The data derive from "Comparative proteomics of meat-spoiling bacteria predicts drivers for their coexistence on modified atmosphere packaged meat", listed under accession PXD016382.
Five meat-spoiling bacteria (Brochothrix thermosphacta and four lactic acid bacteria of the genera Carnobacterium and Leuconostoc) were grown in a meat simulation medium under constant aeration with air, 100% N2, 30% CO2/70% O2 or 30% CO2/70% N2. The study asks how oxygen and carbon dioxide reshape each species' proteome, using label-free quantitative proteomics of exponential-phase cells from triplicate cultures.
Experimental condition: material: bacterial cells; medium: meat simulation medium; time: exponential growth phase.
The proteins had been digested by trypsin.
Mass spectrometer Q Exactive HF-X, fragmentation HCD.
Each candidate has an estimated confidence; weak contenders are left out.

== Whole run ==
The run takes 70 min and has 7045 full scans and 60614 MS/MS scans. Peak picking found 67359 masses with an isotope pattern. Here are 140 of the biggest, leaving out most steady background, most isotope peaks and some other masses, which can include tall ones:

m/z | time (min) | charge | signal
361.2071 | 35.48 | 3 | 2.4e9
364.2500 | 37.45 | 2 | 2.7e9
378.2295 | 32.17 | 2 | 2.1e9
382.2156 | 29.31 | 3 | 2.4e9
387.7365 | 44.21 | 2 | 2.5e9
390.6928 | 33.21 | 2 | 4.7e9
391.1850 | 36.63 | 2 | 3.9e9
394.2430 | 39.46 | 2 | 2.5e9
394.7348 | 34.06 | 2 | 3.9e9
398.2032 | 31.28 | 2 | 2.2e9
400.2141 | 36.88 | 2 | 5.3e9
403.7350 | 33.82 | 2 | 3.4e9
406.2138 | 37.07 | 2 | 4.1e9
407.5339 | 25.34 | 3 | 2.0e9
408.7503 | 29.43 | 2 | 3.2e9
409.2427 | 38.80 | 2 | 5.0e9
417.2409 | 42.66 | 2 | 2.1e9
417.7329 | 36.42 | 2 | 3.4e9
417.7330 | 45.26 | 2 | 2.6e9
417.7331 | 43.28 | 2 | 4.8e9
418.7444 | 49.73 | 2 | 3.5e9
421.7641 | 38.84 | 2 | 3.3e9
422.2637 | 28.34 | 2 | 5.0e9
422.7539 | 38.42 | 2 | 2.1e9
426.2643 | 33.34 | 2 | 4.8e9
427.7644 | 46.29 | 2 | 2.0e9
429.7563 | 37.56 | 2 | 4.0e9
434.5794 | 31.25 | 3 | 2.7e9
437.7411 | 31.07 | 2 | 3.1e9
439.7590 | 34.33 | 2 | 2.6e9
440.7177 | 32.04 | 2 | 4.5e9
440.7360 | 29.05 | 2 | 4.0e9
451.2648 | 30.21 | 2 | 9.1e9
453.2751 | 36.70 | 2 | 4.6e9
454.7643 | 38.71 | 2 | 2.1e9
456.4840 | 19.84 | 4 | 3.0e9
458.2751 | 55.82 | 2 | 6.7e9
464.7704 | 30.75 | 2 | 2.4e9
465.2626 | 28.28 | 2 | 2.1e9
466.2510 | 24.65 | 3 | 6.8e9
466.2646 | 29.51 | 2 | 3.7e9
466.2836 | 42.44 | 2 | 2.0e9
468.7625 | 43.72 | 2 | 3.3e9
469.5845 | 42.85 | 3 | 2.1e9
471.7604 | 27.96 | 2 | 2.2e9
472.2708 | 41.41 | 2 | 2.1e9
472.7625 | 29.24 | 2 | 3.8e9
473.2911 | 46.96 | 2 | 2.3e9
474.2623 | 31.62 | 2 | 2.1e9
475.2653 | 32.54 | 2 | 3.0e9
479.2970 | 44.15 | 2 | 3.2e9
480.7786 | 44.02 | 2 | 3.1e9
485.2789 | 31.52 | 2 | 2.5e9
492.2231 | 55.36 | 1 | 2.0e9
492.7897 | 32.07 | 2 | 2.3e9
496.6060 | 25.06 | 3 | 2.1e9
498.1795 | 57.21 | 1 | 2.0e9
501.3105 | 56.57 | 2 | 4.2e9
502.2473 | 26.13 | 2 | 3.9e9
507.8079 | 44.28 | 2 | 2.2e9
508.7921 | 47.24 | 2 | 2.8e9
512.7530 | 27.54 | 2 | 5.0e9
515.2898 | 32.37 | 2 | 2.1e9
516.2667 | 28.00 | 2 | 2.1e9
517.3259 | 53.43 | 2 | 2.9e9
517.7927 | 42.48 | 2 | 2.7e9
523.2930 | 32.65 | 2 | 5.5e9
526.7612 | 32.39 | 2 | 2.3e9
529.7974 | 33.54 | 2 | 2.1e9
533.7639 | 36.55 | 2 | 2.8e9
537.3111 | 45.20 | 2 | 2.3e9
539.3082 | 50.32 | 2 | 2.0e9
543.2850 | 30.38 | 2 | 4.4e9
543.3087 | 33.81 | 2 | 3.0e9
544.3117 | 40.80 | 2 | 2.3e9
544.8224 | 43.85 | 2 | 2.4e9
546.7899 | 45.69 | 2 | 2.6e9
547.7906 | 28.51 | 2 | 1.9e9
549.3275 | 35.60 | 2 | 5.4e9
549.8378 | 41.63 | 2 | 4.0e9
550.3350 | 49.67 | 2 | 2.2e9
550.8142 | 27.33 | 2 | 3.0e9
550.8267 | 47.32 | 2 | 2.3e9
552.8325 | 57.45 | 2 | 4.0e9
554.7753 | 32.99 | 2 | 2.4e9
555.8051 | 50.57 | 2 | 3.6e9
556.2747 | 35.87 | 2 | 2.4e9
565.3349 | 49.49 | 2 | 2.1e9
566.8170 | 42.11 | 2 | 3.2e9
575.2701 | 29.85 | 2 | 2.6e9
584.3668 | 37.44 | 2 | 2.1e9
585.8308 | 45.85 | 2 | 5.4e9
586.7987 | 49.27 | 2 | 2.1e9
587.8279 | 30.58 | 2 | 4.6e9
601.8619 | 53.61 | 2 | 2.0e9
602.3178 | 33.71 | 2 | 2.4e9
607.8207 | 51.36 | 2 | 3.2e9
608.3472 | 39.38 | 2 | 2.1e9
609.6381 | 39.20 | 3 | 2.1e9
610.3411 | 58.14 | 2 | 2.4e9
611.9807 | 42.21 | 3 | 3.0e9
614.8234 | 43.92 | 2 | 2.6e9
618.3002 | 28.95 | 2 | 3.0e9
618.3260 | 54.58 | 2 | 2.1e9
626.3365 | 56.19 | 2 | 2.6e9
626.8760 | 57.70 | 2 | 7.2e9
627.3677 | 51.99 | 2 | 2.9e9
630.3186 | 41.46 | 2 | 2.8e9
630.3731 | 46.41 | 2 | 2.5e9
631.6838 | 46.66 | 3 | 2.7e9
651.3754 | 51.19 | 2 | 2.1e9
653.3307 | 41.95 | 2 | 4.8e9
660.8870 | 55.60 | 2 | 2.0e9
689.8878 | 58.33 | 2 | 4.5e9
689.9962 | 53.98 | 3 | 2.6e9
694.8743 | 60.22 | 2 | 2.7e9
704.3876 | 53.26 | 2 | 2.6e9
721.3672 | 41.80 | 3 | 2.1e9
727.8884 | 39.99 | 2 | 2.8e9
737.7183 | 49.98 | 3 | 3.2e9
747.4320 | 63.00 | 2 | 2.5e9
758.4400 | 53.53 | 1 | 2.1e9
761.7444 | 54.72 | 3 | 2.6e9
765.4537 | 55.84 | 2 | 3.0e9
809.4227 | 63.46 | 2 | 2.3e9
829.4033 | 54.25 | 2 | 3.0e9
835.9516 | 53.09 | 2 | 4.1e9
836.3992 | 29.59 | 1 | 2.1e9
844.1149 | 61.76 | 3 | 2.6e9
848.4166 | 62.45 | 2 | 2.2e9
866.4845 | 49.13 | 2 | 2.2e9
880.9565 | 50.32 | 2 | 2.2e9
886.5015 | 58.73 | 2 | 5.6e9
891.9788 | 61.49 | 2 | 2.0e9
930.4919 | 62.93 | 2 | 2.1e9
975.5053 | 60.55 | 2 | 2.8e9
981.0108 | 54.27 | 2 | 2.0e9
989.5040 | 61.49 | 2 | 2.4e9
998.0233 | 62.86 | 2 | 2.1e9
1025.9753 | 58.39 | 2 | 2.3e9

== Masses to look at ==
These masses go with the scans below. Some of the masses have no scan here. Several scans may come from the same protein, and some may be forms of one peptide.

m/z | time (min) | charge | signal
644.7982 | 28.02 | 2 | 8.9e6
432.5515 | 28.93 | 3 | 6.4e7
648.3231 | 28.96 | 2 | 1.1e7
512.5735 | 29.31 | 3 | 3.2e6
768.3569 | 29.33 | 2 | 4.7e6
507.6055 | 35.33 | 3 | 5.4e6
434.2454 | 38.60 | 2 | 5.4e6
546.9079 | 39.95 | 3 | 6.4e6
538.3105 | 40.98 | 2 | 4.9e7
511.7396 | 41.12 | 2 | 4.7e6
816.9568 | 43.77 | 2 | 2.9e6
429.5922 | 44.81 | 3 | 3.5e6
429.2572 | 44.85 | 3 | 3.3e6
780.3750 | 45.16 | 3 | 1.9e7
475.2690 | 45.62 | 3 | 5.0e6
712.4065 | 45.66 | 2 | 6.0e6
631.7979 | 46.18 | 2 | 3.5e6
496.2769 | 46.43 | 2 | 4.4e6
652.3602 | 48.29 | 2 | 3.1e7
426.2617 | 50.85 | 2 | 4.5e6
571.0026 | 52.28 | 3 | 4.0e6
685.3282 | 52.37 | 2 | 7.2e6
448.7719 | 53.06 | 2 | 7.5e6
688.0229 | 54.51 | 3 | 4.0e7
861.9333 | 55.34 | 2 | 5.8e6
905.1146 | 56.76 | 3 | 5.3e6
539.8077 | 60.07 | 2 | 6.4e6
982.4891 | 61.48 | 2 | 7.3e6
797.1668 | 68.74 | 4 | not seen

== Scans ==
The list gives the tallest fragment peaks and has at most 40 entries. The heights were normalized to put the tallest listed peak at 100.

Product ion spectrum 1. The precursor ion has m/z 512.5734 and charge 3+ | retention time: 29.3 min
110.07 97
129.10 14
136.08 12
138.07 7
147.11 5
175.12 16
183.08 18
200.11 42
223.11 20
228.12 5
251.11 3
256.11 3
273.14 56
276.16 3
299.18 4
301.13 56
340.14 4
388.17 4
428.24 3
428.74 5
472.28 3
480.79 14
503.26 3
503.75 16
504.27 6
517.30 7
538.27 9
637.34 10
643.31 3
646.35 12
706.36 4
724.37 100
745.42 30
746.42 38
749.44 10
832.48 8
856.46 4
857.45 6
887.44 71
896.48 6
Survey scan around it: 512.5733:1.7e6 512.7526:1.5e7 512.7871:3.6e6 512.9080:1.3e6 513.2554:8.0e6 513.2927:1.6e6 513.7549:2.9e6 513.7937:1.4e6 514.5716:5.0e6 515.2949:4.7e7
Peptide: SYTSENSETDKFK (confidence 0.60)
From: ABC transporter ATP-binding protein (C122C_1874, A0ABP2AZ66), if the peptide is right
Ions assigned:
mz,ion
129.10,y1-H2O+
136.08,immonium Y
147.11,y1+
223.11,a2+
251.11,b2+
643.31,y11++

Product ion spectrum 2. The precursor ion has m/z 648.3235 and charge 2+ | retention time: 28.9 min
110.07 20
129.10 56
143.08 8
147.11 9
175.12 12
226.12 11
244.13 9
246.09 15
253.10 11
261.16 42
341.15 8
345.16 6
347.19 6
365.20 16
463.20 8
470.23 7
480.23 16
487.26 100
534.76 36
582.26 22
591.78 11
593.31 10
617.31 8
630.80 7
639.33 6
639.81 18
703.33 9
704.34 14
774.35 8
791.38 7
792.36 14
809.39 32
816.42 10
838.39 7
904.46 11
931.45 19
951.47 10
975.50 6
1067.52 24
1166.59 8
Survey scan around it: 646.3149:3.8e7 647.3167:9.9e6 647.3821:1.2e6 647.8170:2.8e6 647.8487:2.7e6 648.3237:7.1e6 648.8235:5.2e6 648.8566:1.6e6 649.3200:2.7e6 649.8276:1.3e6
Peptide: LNHDLTDPENK (confidence 0.99)
From: Pseudouridine synthase (C122C_0678, A0A9Q3SY12)
Ions assigned:
mz,ion
110.07,immonium H
129.10,y1-H2O+
147.11,y1+
244.13,y2-NH3+
253.10,int(HD)
261.16,y2+
341.15,int(PEN)
347.19,b3-H2O+
365.20,b3+
463.20,b4-NH3+
470.23,y4-NH3+
480.23,b4+
487.26,y4+
534.76,y9++
591.78,y10++
593.31,b5+
639.81,p-NH3++
703.33,y6+
791.38,b7-H2O+
792.36,b7-NH3+
809.39,b7+
816.42,y7+
931.45,y8+

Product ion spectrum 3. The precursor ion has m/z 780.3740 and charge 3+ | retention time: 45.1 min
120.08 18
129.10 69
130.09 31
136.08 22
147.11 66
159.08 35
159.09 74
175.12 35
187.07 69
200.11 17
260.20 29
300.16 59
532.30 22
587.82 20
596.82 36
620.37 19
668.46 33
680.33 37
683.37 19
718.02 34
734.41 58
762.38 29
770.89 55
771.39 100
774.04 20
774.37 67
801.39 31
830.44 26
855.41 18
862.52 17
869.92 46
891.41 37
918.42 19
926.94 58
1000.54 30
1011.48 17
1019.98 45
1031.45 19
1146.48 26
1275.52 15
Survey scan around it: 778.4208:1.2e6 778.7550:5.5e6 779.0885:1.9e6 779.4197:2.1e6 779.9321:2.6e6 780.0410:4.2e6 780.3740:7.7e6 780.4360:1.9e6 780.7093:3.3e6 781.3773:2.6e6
Peptide: DALWNHYMDESNKNTSATLK at M+1 (confidence 0.99)
From: Uncharacterized protein (C122C_1091, A0A9Q3XTQ6)
Ions assigned:
mz,ion
129.10,y1-H2O+
130.09,y1-NH3+
136.08,immonium Y
147.11,y1+
159.08,a2+
159.09,immonium W
187.07,b2+
260.20,y2+
300.16,b3+
532.30,y10++
587.82,y11-H2O++
596.82,y11++
620.37,y6+
680.33,y17+++
718.02,y18+++
734.41,y7+
774.04,p-H2O+++
774.37,p-NH3+++
801.39,y14++
862.52,y8+
869.92,y15++
918.42,y16-NH3++
926.94,y16++
1019.98,y17++
1031.45,b8+
1146.48,b9+
1275.52,b10+

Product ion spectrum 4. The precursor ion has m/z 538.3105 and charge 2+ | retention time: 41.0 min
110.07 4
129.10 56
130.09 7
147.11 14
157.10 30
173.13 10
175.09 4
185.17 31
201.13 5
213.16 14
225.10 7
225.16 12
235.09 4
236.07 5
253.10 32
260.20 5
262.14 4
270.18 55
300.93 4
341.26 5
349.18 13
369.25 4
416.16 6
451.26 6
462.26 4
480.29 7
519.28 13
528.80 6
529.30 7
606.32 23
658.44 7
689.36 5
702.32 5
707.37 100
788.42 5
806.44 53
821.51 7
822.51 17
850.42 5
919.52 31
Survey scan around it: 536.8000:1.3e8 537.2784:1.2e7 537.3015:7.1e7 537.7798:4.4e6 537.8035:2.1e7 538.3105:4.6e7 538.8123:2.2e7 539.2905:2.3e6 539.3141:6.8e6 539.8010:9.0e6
Peptide: GVLVTSGLSDK (confidence 0.99)
From: Gluconate:H+ symporter (KIJ12_03350, A0A9Q3XSM6)
Ions assigned:
mz,ion
129.10,a2+
130.09,y1-NH3+
147.11,y1+
157.10,b2+
173.13,int(VT-CO)
185.17,int(VL-CO)
201.13,int(VT)
213.16,int(VL)
262.14,y2+
270.18,b3+
341.26,a4+
349.18,y3+
369.25,b4+
451.26,y9-H2O++
462.26,y4+
519.28,y5+
529.30,p-H2O++
606.32,y6+
689.36,y7-H2O+
707.37,y7+
788.42,y8-H2O+
806.44,y8+
919.52,y9+

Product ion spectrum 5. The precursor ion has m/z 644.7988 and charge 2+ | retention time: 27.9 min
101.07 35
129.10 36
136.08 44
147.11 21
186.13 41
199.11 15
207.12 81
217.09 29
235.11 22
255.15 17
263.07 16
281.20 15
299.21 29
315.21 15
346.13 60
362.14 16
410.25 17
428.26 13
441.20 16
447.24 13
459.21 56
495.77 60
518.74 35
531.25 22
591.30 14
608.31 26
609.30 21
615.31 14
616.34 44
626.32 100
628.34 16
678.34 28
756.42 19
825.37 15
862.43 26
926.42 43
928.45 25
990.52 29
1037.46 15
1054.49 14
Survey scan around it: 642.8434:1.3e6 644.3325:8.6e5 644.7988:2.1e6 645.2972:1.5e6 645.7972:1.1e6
Peptide: AYQTM[Oxidation]SSDEIK (confidence 0.99)
From: Uncharacterized protein (C122C_1091, A0A9Q3XTQ6)
Ions assigned:
mz,ion
101.07,immonium Q
129.10,y1-H2O+
136.08,immonium Y
147.11,y1+
207.12,a2+
235.11,b2+
518.74,y9-H2O++
591.30,y5+
678.34,y6+
825.37,y7+
862.43,y8-CH4SO+
926.42,y8+
1037.46,y9-NH3+
1054.49,y9+
Further peaks fit a co-eluting peptide: M[Oxidation]DVDANPDTPAK, charge 2, m/z 645.30; its peaks: b2+ 263.07, y3+ 315.21, b3+ 362.14, y6+ 628.34, y9+ 928.45

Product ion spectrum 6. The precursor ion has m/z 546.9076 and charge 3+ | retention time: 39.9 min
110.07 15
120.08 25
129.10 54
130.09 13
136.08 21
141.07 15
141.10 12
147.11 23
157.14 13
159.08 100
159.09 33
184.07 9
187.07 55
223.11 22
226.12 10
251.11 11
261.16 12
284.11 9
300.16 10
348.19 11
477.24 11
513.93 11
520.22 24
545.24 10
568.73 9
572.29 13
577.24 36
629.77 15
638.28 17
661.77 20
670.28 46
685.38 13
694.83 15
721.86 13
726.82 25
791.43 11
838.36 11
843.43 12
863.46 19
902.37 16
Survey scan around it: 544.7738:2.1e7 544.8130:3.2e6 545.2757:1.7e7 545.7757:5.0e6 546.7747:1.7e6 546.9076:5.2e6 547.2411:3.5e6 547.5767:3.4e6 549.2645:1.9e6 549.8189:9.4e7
Peptide: DALWNHYM[Oxidation]DESNK (confidence 0.99)
From: Uncharacterized protein (C122C_1091, A0A9Q3XTQ6)
Ions assigned:
mz,ion
110.07,immonium H
129.10,y1-H2O+
130.09,y1-NH3+
136.08,immonium Y
147.11,y1+
159.08,a2+
159.09,immonium W
187.07,b2+
261.16,y2+
348.19,y3+
477.24,y4+
520.22,y8++
545.24,y9-CH4SO++
568.73,y9-NH3++
577.24,y9++
638.28,y10-CH4SO++
661.77,y10-NH3++
670.28,y10++
694.83,y11-CH4SO++
726.82,y11++
838.36,y7-CH4SO+
902.37,y7+

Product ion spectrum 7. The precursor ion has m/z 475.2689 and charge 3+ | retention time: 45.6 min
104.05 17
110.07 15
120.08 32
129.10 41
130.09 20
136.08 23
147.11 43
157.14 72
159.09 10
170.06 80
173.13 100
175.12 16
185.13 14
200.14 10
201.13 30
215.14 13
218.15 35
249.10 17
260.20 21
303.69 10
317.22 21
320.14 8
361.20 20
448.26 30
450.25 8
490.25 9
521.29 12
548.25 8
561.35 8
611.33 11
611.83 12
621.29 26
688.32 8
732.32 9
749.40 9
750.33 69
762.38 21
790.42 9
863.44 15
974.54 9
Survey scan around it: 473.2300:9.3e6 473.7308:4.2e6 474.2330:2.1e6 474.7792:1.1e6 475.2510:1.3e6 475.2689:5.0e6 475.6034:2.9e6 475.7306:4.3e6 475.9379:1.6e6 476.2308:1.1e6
Peptide: AIQHALDNLMVAK (confidence 0.99)
From: ABC transporter ATP-binding protein (C122C_1874, A0ABP2AZ66)
Ions assigned:
mz,ion
104.05,immonium M
110.07,immonium H
129.10,y1-H2O+
130.09,y1-NH3+
147.11,y1+
157.14,a2+
185.13,b2+
200.14,y2-H2O+
201.13,y2-NH3+
218.15,y2+
317.22,y3+
448.26,y4+
450.25,b4+
521.29,b5+
561.35,y5+
611.33,y11-H2O++
611.83,y11-NH3++
749.40,b7+
790.42,y7+
863.44,b8+
974.54,y9+

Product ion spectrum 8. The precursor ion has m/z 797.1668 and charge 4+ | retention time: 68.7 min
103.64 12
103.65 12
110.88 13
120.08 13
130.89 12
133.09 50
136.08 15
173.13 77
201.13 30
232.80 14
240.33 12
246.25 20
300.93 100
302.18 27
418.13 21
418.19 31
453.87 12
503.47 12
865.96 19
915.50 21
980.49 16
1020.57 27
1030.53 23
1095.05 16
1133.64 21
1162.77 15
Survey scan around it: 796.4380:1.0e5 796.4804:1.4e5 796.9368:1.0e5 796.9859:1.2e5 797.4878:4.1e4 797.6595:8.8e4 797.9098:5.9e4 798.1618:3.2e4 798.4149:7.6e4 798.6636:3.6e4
Peptide: no peptide assigned

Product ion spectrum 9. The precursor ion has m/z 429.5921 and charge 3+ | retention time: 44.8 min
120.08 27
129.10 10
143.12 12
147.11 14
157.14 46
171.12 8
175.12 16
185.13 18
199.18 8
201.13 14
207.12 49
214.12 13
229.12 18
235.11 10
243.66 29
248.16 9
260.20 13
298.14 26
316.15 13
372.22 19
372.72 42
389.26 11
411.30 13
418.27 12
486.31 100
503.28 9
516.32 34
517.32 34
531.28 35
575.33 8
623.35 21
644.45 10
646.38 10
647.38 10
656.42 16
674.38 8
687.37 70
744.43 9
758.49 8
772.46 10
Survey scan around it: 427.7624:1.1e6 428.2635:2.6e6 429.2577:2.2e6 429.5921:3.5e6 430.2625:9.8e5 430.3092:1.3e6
Peptide: RMTAAVGIPTLR at M+1 (confidence 0.99)
From: Pseudouridine synthase (C122C_0678, A0A9Q3SY12)
Ions assigned:
mz,ion
175.12,y1+
243.66,y4++
389.26,y3+
486.31,y4+
503.28,a5+
531.28,b5+
656.42,y6+
687.37,b7+

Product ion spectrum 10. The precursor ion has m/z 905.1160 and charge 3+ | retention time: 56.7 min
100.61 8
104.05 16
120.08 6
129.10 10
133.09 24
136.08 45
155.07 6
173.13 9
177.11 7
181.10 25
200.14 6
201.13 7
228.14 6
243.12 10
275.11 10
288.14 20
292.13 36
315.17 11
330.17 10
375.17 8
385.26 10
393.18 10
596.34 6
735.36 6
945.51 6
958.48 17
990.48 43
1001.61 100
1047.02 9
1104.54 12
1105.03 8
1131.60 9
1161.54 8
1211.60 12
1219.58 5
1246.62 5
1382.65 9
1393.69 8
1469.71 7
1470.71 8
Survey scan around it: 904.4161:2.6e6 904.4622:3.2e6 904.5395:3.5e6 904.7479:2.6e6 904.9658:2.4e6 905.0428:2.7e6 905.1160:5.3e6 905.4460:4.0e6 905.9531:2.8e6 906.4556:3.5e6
Peptide: YQTLDLPM[Oxidation]NEVFDWSEDKTPLR (confidence 0.90)
From: Uncharacterized protein (C122C_1091, A0A9Q3XTQ6)
Ions assigned:
mz,ion
104.05,immonium M
120.08,immonium F
136.08,immonium Y
275.11,b2-NH3+
292.13,b2+
330.17,int(TLD)
375.17,b3-H2O+
385.26,y3+
393.18,b3+
945.51,y8+
958.48,y16-CH4SO++
990.48,y16++
1047.02,y17++
1104.54,y18++
1131.60,y9+
1211.60,y20++
1246.62,y10+
1393.69,y11+

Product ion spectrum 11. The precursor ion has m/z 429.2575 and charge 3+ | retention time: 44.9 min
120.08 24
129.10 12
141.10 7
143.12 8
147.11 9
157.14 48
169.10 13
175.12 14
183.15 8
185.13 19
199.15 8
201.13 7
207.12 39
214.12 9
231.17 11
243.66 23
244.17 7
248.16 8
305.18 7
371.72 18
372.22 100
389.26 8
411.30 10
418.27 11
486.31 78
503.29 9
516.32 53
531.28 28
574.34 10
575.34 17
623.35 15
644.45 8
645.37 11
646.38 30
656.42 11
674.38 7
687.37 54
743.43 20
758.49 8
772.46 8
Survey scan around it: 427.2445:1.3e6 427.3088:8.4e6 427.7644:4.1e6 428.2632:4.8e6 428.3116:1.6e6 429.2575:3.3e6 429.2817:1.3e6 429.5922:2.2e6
Peptide: RMTAAVGIPTLR (confidence 0.99)
From: Pseudouridine synthase (C122C_0678, A0A9Q3SY12)
Ions assigned:
mz,ion
175.12,y1+
243.66,y4++
389.26,y3+
486.31,y4+
531.28,b5+
656.42,y6+
687.37,b7+

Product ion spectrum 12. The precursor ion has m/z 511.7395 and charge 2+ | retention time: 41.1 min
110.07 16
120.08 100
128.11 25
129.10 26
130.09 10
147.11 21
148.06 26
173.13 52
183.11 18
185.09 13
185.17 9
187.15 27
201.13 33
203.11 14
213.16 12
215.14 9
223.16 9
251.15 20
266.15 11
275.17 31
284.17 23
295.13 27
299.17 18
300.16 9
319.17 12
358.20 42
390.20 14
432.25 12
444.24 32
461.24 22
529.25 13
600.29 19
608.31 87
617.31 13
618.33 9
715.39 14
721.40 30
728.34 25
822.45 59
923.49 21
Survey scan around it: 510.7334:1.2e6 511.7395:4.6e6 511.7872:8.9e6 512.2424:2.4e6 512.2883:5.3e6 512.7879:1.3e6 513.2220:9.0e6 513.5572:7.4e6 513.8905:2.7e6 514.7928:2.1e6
Peptide: HLYDAQFE (confidence 0.98)
From: ABC transporter ATP-binding protein (C122C_1874, A0ABP2AZ66)
Ions assigned:
mz,ion
110.07,immonium H
120.08,immonium F
148.06,y1+
223.16,a2+
251.15,b2+
295.13,y2+
529.25,b4+
600.29,b5+
728.34,b6+

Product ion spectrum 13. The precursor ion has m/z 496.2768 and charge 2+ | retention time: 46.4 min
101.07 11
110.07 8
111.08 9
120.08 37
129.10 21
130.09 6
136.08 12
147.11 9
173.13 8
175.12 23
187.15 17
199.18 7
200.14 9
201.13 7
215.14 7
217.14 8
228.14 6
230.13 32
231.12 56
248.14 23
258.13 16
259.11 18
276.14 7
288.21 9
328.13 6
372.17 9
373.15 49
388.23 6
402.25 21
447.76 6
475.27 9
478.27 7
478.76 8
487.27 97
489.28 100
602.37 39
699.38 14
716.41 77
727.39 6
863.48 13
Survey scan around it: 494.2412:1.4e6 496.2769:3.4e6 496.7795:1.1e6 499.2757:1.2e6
Peptide: QFNLSNLR (confidence 0.99)
From: ABC transporter ATP-binding protein (C122C_1874, A0ABP2AZ66)
Ions assigned:
mz,ion
101.07,a1+
120.08,immonium F
173.13,int(LS-CO)
175.12,y1+
200.14,int(NL-CO)
201.13,int(LS)
228.14,int(NL)
248.14,a2+
258.13,b2-H2O+
259.11,b2-NH3+
276.14,b2+
288.21,y2+
372.17,b3-H2O+
373.15,b3-NH3+
402.25,y3+
487.27,p-H2O++
489.28,y4+
602.37,y5+
716.41,y6+
863.48,y7+

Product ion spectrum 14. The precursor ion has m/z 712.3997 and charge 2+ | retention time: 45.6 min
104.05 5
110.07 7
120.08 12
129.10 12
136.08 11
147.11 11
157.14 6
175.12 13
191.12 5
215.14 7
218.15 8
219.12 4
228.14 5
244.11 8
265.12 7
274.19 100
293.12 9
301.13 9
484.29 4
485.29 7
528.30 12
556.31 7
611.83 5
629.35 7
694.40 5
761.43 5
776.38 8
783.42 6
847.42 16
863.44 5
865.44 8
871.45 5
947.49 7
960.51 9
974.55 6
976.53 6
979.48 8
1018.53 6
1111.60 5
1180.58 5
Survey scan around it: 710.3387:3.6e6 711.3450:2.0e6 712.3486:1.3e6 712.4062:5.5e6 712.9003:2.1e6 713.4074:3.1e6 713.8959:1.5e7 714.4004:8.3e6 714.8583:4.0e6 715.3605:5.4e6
The same neutral mass as scan 7, at another charge and at about the same time. Recurring here: that scan's b8+, y1+, y2+ and y9+.
Peptide: AIQHALDNLMVAK (confidence 0.99)
From: ABC transporter ATP-binding protein (C122C_1874, A0ABP2AZ66)
Ions assigned:
mz,ion
104.05,immonium M
110.07,immonium H
129.10,y1-H2O+
147.11,y1+
157.14,a2+
218.15,y2+
556.31,y10++
611.83,y11-NH3++
863.44,b8+
974.55,y9+
976.53,b9+
1111.60,y10+

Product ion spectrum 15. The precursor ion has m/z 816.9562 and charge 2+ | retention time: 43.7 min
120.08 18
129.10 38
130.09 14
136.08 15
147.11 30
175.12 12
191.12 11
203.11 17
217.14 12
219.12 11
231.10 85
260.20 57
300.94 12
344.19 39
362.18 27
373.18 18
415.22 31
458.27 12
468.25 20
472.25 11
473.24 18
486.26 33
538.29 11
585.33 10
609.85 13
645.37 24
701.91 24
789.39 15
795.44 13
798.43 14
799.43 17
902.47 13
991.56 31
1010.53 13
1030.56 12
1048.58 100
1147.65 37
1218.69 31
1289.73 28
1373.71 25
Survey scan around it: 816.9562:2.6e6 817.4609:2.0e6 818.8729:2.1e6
Peptide: TEIAAVGPVKEYDLK (confidence 0.99)
From: Gluconate:H+ symporter (KIJ12_03350, A0A9Q3XSM6)
Ions assigned:
mz,ion
129.10,y1-H2O+
130.09,y1-NH3+
136.08,immonium Y
147.11,y1+
203.11,a2+
231.10,b2+
260.20,y2+
344.19,b3+
415.22,b4+
458.27,a5+
468.25,b5-H2O+
486.26,b5+
538.29,y4+
585.33,b6+
609.85,y11++
645.37,y12++
701.91,y13++
795.44,y6+
991.56,y8+
1048.58,y9+
1147.65,y10+
1218.69,y11+
1289.73,y12+
1373.71,b13+

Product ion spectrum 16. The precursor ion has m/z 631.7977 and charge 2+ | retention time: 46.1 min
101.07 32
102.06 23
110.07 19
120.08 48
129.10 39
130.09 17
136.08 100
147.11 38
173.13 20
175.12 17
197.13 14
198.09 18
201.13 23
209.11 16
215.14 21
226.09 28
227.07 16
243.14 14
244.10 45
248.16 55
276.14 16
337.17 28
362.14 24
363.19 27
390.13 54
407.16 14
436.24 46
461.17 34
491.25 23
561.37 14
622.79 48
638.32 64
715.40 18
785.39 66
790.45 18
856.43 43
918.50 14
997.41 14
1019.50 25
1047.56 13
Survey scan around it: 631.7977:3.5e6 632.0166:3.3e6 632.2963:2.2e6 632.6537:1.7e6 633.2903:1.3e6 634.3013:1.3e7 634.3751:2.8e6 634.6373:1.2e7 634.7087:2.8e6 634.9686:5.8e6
Peptide: QDYAFFQDTK (confidence 0.99)
From: ABC transporter ATP-binding protein (C122C_1874, A0ABP2AZ66)
Ions assigned:
mz,ion
101.07,a1+
120.08,immonium F
129.10,y1-H2O+
130.09,y1-NH3+
136.08,immonium Y
147.11,y1+
226.09,b2-H2O+
227.07,b2-NH3+
244.10,b2+
248.16,y2+
276.14,int(FQ)
363.19,y3+
390.13,b3-NH3+
407.16,b3+
461.17,b4-NH3+
491.25,y4+
622.79,p-H2O++
638.32,y5+
785.39,y6+
856.43,y7+
997.41,b8-H2O+
1019.50,y8+
Further peaks fit a co-eluting peptide: AHQVPLSLEQNDLSTLK, charge 3, m/z 631.68; its peaks: b2+ 209.11, b3+ 337.17, b4+ 436.24, y5+ 561.37, y7+ 790.45, y8+ 918.50

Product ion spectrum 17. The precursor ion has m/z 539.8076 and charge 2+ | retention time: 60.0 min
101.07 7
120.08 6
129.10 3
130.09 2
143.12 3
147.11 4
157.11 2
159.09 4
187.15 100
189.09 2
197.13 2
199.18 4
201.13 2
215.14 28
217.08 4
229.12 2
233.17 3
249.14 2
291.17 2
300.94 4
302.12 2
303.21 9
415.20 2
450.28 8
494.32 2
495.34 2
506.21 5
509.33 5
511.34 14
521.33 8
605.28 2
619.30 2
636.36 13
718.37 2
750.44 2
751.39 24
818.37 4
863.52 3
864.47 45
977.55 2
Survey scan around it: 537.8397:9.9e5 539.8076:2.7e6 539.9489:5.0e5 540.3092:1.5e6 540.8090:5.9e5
Peptide: TLIDWFGVK (confidence 0.99)
From: Gluconate:H+ symporter (KIJ12_03350, A0A9Q3XSM6)
Ions assigned:
mz,ion
120.08,immonium F
129.10,y1-H2O+
130.09,y1-NH3+
147.11,y1+
159.09,immonium W
187.15,a2+
197.13,b2-H2O+
201.13,int(ID-CO)
215.14,b2+
229.12,int(ID)
302.12,int(DW)
303.21,y3+
415.20,int(IDW)
450.28,y4+
506.21,int(DWFG)
636.36,y5+
751.39,y6+
864.47,y7+
977.55,y8+

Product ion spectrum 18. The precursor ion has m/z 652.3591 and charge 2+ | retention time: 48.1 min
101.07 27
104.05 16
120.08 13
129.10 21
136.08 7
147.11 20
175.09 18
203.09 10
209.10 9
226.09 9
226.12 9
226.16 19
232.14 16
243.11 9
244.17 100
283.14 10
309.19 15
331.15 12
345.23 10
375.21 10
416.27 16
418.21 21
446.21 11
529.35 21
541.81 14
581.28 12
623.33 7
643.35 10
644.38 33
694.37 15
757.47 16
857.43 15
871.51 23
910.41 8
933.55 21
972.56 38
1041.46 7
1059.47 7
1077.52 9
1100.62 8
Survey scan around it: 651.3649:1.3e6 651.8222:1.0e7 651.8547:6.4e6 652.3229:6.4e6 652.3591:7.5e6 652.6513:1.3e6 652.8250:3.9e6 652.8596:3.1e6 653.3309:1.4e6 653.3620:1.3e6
Peptide: MAQTNLDLALGR at M+1 (confidence 0.90)
From: Cyclic-di-AMP phosphodiesterase (KIJ12_00245, A0A9Q3SWW5)
Ions assigned:
mz,ion
101.07,immonium Q
104.05,immonium M
175.09,a2+
203.09,b2+
232.14,y2+
331.15,b3+
345.23,y3+
416.27,y4+
529.35,y5+
541.81,y10-H2O++
644.38,y6+
757.47,y7+
871.51,y8+
972.56,y9+
1100.62,y10+

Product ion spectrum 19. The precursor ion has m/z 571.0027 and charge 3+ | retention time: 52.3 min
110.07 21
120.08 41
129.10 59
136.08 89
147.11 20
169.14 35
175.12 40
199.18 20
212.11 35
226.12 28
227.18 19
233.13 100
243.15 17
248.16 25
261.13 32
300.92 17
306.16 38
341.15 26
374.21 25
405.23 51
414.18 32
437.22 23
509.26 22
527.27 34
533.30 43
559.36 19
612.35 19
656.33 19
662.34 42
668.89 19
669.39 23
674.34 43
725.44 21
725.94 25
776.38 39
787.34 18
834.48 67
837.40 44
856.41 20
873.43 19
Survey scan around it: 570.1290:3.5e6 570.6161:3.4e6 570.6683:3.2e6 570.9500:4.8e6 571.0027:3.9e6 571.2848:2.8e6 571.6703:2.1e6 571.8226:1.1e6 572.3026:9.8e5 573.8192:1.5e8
Peptide: M[Oxidation]IILFNKPYNVLTK at M+1 (confidence 0.90)
From: Pseudouridine synthase (C122C_0678, A0A9Q3SY12)
Ions assigned:
mz,ion
120.08,immonium F
129.10,y1-H2O+
136.08,immonium Y
147.11,y1+
233.13,a2+
248.16,y2+
261.13,b2+
374.21,b3+
612.35,y10++
668.89,y11++
669.39,y11++ isotope
725.44,y12++
725.94,y12++ isotope
834.48,y7+

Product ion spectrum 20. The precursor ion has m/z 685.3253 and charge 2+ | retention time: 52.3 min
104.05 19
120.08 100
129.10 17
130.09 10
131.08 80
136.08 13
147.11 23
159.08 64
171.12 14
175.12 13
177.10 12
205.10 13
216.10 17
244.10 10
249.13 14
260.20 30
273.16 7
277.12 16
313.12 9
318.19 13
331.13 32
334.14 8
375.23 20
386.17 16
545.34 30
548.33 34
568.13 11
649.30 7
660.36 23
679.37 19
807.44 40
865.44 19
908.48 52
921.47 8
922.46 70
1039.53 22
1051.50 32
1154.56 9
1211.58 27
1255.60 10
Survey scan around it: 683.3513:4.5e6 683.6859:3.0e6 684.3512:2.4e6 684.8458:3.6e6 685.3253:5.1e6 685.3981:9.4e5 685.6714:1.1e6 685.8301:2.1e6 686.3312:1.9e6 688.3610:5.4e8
Peptide: SAGDMTFDGIDIK (confidence 0.99)
From: ABC transporter ATP-binding protein (C122C_1874, A0ABP2AZ66)
Ions assigned:
mz,ion
104.05,immonium M
120.08,immonium F
129.10,y1-H2O+
130.09,y1-NH3+
131.08,a2+
147.11,y1+
159.08,b2+
216.10,b3+
244.10,int(AGD)
249.13,int(TF)
260.20,y2+
313.12,b4-H2O+
331.13,b4+
375.23,y3+
545.34,y5+
660.36,y6+
807.44,y7+
908.48,y8+
1039.53,y9+
1154.56,y10+
1211.58,y11+
Further peaks fit a co-eluting peptide: LGFEGGQMPLYR, charge 2, m/z 684.35; its peaks: b2+ 171.12, y1+ 175.12, b3+ 318.19, y4+ 548.33, y5+ 679.37, y8+ 921.47

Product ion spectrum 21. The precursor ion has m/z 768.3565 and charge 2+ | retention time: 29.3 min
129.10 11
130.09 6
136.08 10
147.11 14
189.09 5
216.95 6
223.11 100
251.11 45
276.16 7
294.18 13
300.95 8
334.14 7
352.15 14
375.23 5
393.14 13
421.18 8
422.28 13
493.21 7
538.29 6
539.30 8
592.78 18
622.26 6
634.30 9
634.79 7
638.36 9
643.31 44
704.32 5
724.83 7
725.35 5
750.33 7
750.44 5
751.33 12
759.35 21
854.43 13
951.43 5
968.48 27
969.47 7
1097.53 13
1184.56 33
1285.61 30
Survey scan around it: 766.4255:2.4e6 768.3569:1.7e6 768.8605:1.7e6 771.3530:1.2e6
Peptide: SYTSENSETDKFK (confidence 0.99)
From: ABC transporter ATP-binding protein (C122C_1874, A0ABP2AZ66)
Ions assigned:
mz,ion
129.10,y1-H2O+
130.09,y1-NH3+
136.08,immonium Y
147.11,y1+
189.09,int(TS)
223.11,a2+
251.11,b2+
294.18,y2+
334.14,b3-H2O+
352.15,b3+
421.18,b4-H2O+
422.28,y3+
592.78,y10++
634.30,y11-H2O++
634.79,y11-NH3++
638.36,y5+
643.31,y11++
759.35,p-H2O++
854.43,y7+
968.48,y8+
1097.53,y9+
1184.56,y10+
1285.61,y11+

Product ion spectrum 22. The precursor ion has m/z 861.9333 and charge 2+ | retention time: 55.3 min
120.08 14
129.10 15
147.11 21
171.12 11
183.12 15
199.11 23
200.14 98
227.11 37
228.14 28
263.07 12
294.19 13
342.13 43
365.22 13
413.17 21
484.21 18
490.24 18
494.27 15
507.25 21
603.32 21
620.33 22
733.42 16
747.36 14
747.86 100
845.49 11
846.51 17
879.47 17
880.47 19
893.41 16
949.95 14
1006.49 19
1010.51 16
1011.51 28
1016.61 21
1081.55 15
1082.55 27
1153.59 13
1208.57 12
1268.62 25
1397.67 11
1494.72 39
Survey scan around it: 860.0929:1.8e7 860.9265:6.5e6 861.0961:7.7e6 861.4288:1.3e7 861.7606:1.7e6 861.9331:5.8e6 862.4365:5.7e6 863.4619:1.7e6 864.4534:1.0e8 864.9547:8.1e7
Peptide: LDM[Oxidation]DSEGLLLLTDSGK (confidence 0.90)
From: Pseudouridine synthase (C122C_0678, A0A9Q3SY12)
Ions assigned:
mz,ion
129.10,y1-H2O+
147.11,y1+
507.25,y5+
620.33,y6+
733.42,y7+
846.51,y8+
1016.61,y10+
Further peaks fit a co-eluting peptide: NLPEDAAMNSAIEAFK, charge 2, m/z 860.93; its peaks: b2+ 228.14, y2+ 294.19, y3+ 365.22, y4+ 494.27, y8+ 879.47, y9+ 1010.51, y10+ 1081.55

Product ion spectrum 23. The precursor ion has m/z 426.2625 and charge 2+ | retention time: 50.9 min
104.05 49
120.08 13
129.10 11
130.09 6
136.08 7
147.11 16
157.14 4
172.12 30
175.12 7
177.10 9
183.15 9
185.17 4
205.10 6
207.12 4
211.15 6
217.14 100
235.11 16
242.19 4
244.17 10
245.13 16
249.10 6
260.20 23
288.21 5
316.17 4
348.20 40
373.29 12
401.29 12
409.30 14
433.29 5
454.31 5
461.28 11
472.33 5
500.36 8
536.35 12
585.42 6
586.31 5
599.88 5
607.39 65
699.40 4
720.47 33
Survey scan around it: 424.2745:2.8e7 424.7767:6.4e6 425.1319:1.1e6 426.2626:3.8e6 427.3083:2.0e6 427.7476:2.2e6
Peptide: MLYALLK (confidence 0.95)
From: Helix-turn-helix domain-containing protein (RAK27_10620, A0AAW9K782, Carnobacterium maltaromaticum)
Ions assigned:
mz,ion
104.05,immonium M
129.10,y1-H2O+
130.09,y1-NH3+
136.08,immonium Y
147.11,y1+
207.12,int(YA-CO)
217.14,a2+
235.11,int(YA)
242.19,y2-H2O+
245.13,b2+
260.20,y2+
348.20,int(LYA)
373.29,y3+
461.28,int(LYAL)
607.39,y5+
720.47,y6+

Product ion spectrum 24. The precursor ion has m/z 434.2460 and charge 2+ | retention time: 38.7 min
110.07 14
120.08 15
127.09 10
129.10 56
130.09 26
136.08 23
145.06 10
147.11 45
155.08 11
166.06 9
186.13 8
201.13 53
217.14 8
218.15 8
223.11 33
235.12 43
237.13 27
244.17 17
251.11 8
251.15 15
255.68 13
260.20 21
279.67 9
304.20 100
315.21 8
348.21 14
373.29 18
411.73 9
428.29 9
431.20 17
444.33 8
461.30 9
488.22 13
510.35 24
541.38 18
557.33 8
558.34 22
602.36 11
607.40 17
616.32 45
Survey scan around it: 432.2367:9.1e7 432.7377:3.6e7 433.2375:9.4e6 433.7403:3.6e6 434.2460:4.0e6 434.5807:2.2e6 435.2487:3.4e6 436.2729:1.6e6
Peptide: TYNDILK at M+1 (confidence 0.80)
From: ABC transporter ATP-binding protein (C122C_1874, A0ABP2AZ66), if the peptide is right
Ions assigned:
mz,ion
130.09,y1-NH3+
136.08,immonium Y
147.11,y1+
237.13,a2+
260.20,y2+
373.29,y3+
602.36,y5+

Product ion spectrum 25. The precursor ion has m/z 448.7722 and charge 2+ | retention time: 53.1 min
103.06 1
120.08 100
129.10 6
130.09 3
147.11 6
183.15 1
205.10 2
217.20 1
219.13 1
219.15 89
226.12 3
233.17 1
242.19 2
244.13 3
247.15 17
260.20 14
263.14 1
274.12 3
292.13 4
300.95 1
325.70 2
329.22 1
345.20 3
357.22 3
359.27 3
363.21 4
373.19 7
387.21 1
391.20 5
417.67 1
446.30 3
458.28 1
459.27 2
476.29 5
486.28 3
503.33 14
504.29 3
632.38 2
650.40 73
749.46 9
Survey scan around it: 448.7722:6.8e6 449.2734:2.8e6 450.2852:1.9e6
Peptide: FVFGSVLK (confidence 0.99)
From: ABC transporter ATP-binding protein (C122C_1874, A0ABP2AZ66)
Ions assigned:
mz,ion
120.08,immonium F
129.10,y1-H2O+
130.09,y1-NH3+
147.11,y1+
205.10,int(FG)
219.15,a2+
226.12,int(GSV-H2O)
242.19,y2-H2O+
244.13,int(GSV)
247.15,b2+
260.20,y2+
274.12,int(FGS-H2O)
292.13,int(FGS)
325.70,y6++
357.22,int(GSVL)
359.27,y3+
391.20,int(VFGS)
446.30,y4+
503.33,y5+
632.38,y6-H2O+
650.40,y6+
749.46,y7+

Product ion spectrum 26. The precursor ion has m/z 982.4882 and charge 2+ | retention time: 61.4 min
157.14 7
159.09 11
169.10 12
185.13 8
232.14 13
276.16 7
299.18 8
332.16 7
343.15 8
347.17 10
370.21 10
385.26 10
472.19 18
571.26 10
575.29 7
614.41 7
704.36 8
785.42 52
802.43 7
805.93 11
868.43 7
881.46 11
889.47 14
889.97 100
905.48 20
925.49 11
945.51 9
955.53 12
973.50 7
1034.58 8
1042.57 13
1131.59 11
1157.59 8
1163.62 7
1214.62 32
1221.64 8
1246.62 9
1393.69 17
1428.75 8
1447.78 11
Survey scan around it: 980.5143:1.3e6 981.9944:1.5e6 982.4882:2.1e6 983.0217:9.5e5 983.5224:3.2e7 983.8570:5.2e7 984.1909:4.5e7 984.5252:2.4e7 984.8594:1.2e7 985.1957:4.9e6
Against scan 10, the neutral mass is about 749.36 Da lighter. Recurring here: that scan's y3+, y8+, y9+, y10+ and y11+.
Peptide: PMNEVFDWSEDKTPLR (confidence 0.90)
From: Uncharacterized protein (C122C_1091, A0A9Q3XTQ6)
Ions assigned:
mz,ion
159.09,immonium W
343.15,b3+
385.26,y3+
472.19,b4+
571.26,b5+
614.41,y5+
868.43,y14++
945.51,y8+
1131.59,y9+
1246.62,y10+
1393.69,y11+

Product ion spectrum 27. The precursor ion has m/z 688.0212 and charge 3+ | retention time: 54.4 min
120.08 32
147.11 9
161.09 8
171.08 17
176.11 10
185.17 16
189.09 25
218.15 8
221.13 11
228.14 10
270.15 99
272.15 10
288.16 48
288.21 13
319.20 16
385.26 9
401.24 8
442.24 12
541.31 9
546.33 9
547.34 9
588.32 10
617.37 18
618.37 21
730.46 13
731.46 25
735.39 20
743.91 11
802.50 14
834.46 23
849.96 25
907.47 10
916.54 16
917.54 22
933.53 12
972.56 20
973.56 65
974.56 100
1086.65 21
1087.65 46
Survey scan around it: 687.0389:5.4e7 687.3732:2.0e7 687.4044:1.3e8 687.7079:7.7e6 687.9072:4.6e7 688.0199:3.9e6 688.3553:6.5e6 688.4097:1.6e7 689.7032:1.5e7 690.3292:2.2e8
Peptide: FTDPDGRPTLADYIDIPR (confidence 0.60)
From: Pseudouridine synthase (C122C_0678, A0A9Q3SY12), if the peptide is right
Ions assigned:
mz,ion
120.08,immonium F
221.13,a2+
385.26,y3+
735.39,y13-NH3++
743.91,y13++
849.96,y15++
907.47,y16++

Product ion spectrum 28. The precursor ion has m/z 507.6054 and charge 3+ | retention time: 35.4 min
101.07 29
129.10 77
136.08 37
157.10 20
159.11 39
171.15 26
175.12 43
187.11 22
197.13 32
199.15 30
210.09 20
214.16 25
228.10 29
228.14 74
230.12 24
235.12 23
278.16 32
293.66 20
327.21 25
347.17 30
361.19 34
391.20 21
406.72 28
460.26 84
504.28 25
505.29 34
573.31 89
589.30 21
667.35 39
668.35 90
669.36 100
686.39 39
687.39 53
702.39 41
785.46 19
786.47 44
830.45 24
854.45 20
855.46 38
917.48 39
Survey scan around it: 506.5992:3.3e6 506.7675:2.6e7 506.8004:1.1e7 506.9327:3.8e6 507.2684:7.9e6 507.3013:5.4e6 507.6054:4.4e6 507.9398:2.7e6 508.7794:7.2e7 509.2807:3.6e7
Peptide: QLPHQLNTEVGER (confidence 0.90)
From: ABC transporter ATP-binding protein (C122C_1874, A0ABP2AZ66)
Ions assigned:
mz,ion
101.07,a1+
175.12,y1+
214.16,a2+
230.12,b4-NH3++
293.66,b5-H2O++
460.26,y4+
589.30,y5+
917.48,y8+

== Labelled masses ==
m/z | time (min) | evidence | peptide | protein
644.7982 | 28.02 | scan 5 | AYQTM[Oxidation]SSDEIK | Uncharacterized protein (A0A9Q3XTQ6)
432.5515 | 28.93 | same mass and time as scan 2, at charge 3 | LNHDLTDPENK | Pseudouridine synthase (A0A9Q3SY12)
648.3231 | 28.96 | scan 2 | LNHDLTDPENK | Pseudouridine synthase (A0A9Q3SY12)
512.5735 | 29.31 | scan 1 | SYTSENSETDKFK (uncertain) | ABC transporter ATP-binding protein (A0ABP2AZ66), if the peptide is right
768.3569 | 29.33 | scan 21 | SYTSENSETDKFK | ABC transporter ATP-binding protein (A0ABP2AZ66)
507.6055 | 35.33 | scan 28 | QLPHQLNTEVGER | ABC transporter ATP-binding protein (A0ABP2AZ66)
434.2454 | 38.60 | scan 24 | TYNDILK at M+1 (uncertain) | ABC transporter ATP-binding protein (A0ABP2AZ66), if the peptide is right
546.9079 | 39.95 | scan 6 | DALWNHYM[Oxidation]DESNK | Uncharacterized protein (A0A9Q3XTQ6)
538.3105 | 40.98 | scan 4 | GVLVTSGLSDK | Gluconate:H+ symporter (A0A9Q3XSM6)
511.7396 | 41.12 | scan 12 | HLYDAQFE | ABC transporter ATP-binding protein (A0ABP2AZ66)
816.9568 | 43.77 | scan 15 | TEIAAVGPVKEYDLK | Gluconate:H+ symporter (A0A9Q3XSM6)
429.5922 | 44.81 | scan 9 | RMTAAVGIPTLR at M+1 | Pseudouridine synthase (A0A9Q3SY12)
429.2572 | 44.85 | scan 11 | RMTAAVGIPTLR | Pseudouridine synthase (A0A9Q3SY12)
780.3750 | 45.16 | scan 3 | DALWNHYMDESNKNTSATLK at M+1 | Uncharacterized protein (A0A9Q3XTQ6)
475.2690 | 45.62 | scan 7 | AIQHALDNLMVAK | ABC transporter ATP-binding protein (A0ABP2AZ66)
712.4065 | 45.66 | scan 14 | AIQHALDNLMVAK | ABC transporter ATP-binding protein (A0ABP2AZ66)
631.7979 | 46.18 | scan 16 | QDYAFFQDTK | ABC transporter ATP-binding protein (A0ABP2AZ66)
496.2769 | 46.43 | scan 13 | QFNLSNLR | ABC transporter ATP-binding protein (A0ABP2AZ66)
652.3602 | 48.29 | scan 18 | MAQTNLDLALGR at M+1 | Cyclic-di-AMP phosphodiesterase (A0A9Q3SWW5)
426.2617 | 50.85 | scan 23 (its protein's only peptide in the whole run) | MLYALLK | Helix-turn-helix domain-containing protein (A0AAW9K782) (rests on one peptide)
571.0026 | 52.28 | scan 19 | M[Oxidation]IILFNKPYNVLTK at M+1 | Pseudouridine synthase (A0A9Q3SY12)
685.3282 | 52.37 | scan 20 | SAGDMTFDGIDIK | ABC transporter ATP-binding protein (A0ABP2AZ66)
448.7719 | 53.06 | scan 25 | FVFGSVLK | ABC transporter ATP-binding protein (A0ABP2AZ66)
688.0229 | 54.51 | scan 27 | FTDPDGRPTLADYIDIPR (uncertain) | Pseudouridine synthase (A0A9Q3SY12), if the peptide is right
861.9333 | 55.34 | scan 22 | LDM[Oxidation]DSEGLLLLTDSGK | Pseudouridine synthase (A0A9Q3SY12)
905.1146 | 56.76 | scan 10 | YQTLDLPM[Oxidation]NEVFDWSEDKTPLR | Uncharacterized protein (A0A9Q3XTQ6)
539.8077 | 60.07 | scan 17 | TLIDWFGVK | Gluconate:H+ symporter (A0A9Q3XSM6)
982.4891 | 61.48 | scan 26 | PMNEVFDWSEDKTPLR | Uncharacterized protein (A0A9Q3XTQ6)
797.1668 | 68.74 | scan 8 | unlabelled | -

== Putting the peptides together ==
- Scans 2, 9, 11, 19 and 22: 4 peptides of Pseudouridine synthase (C122C_0678, A0A9Q3SY12). These scans cover residues 1-14, 39-65 and 143-154 of its 177 residues. Scan 27 may belong here too.
- Scans 3, 5, 6, 10 and 26: 5 peptides of Uncharacterized protein (C122C_1091, A0A9Q3XTQ6). These scans cover residues 6-47 and 51-61 of its 69 residues.
- Scans 4, 15 and 17: 3 peptides of Gluconate:H+ symporter (KIJ12_03350, A0A9Q3XSM6). These scans cover residues 89-97, 211-225 and 328-338 of its 460 residues.
- Scans 7, 12, 13, 14, 16, 20, 21, 25 and 28: 8 peptides of ABC transporter ATP-binding protein (C122C_1874, A0ABP2AZ66). These scans cover residues 4-11, 100-109, 208-220, 388-408, 456-468, 509-521 and 565-572 of its 572 residues. Scans 1 and 24 may belong here too.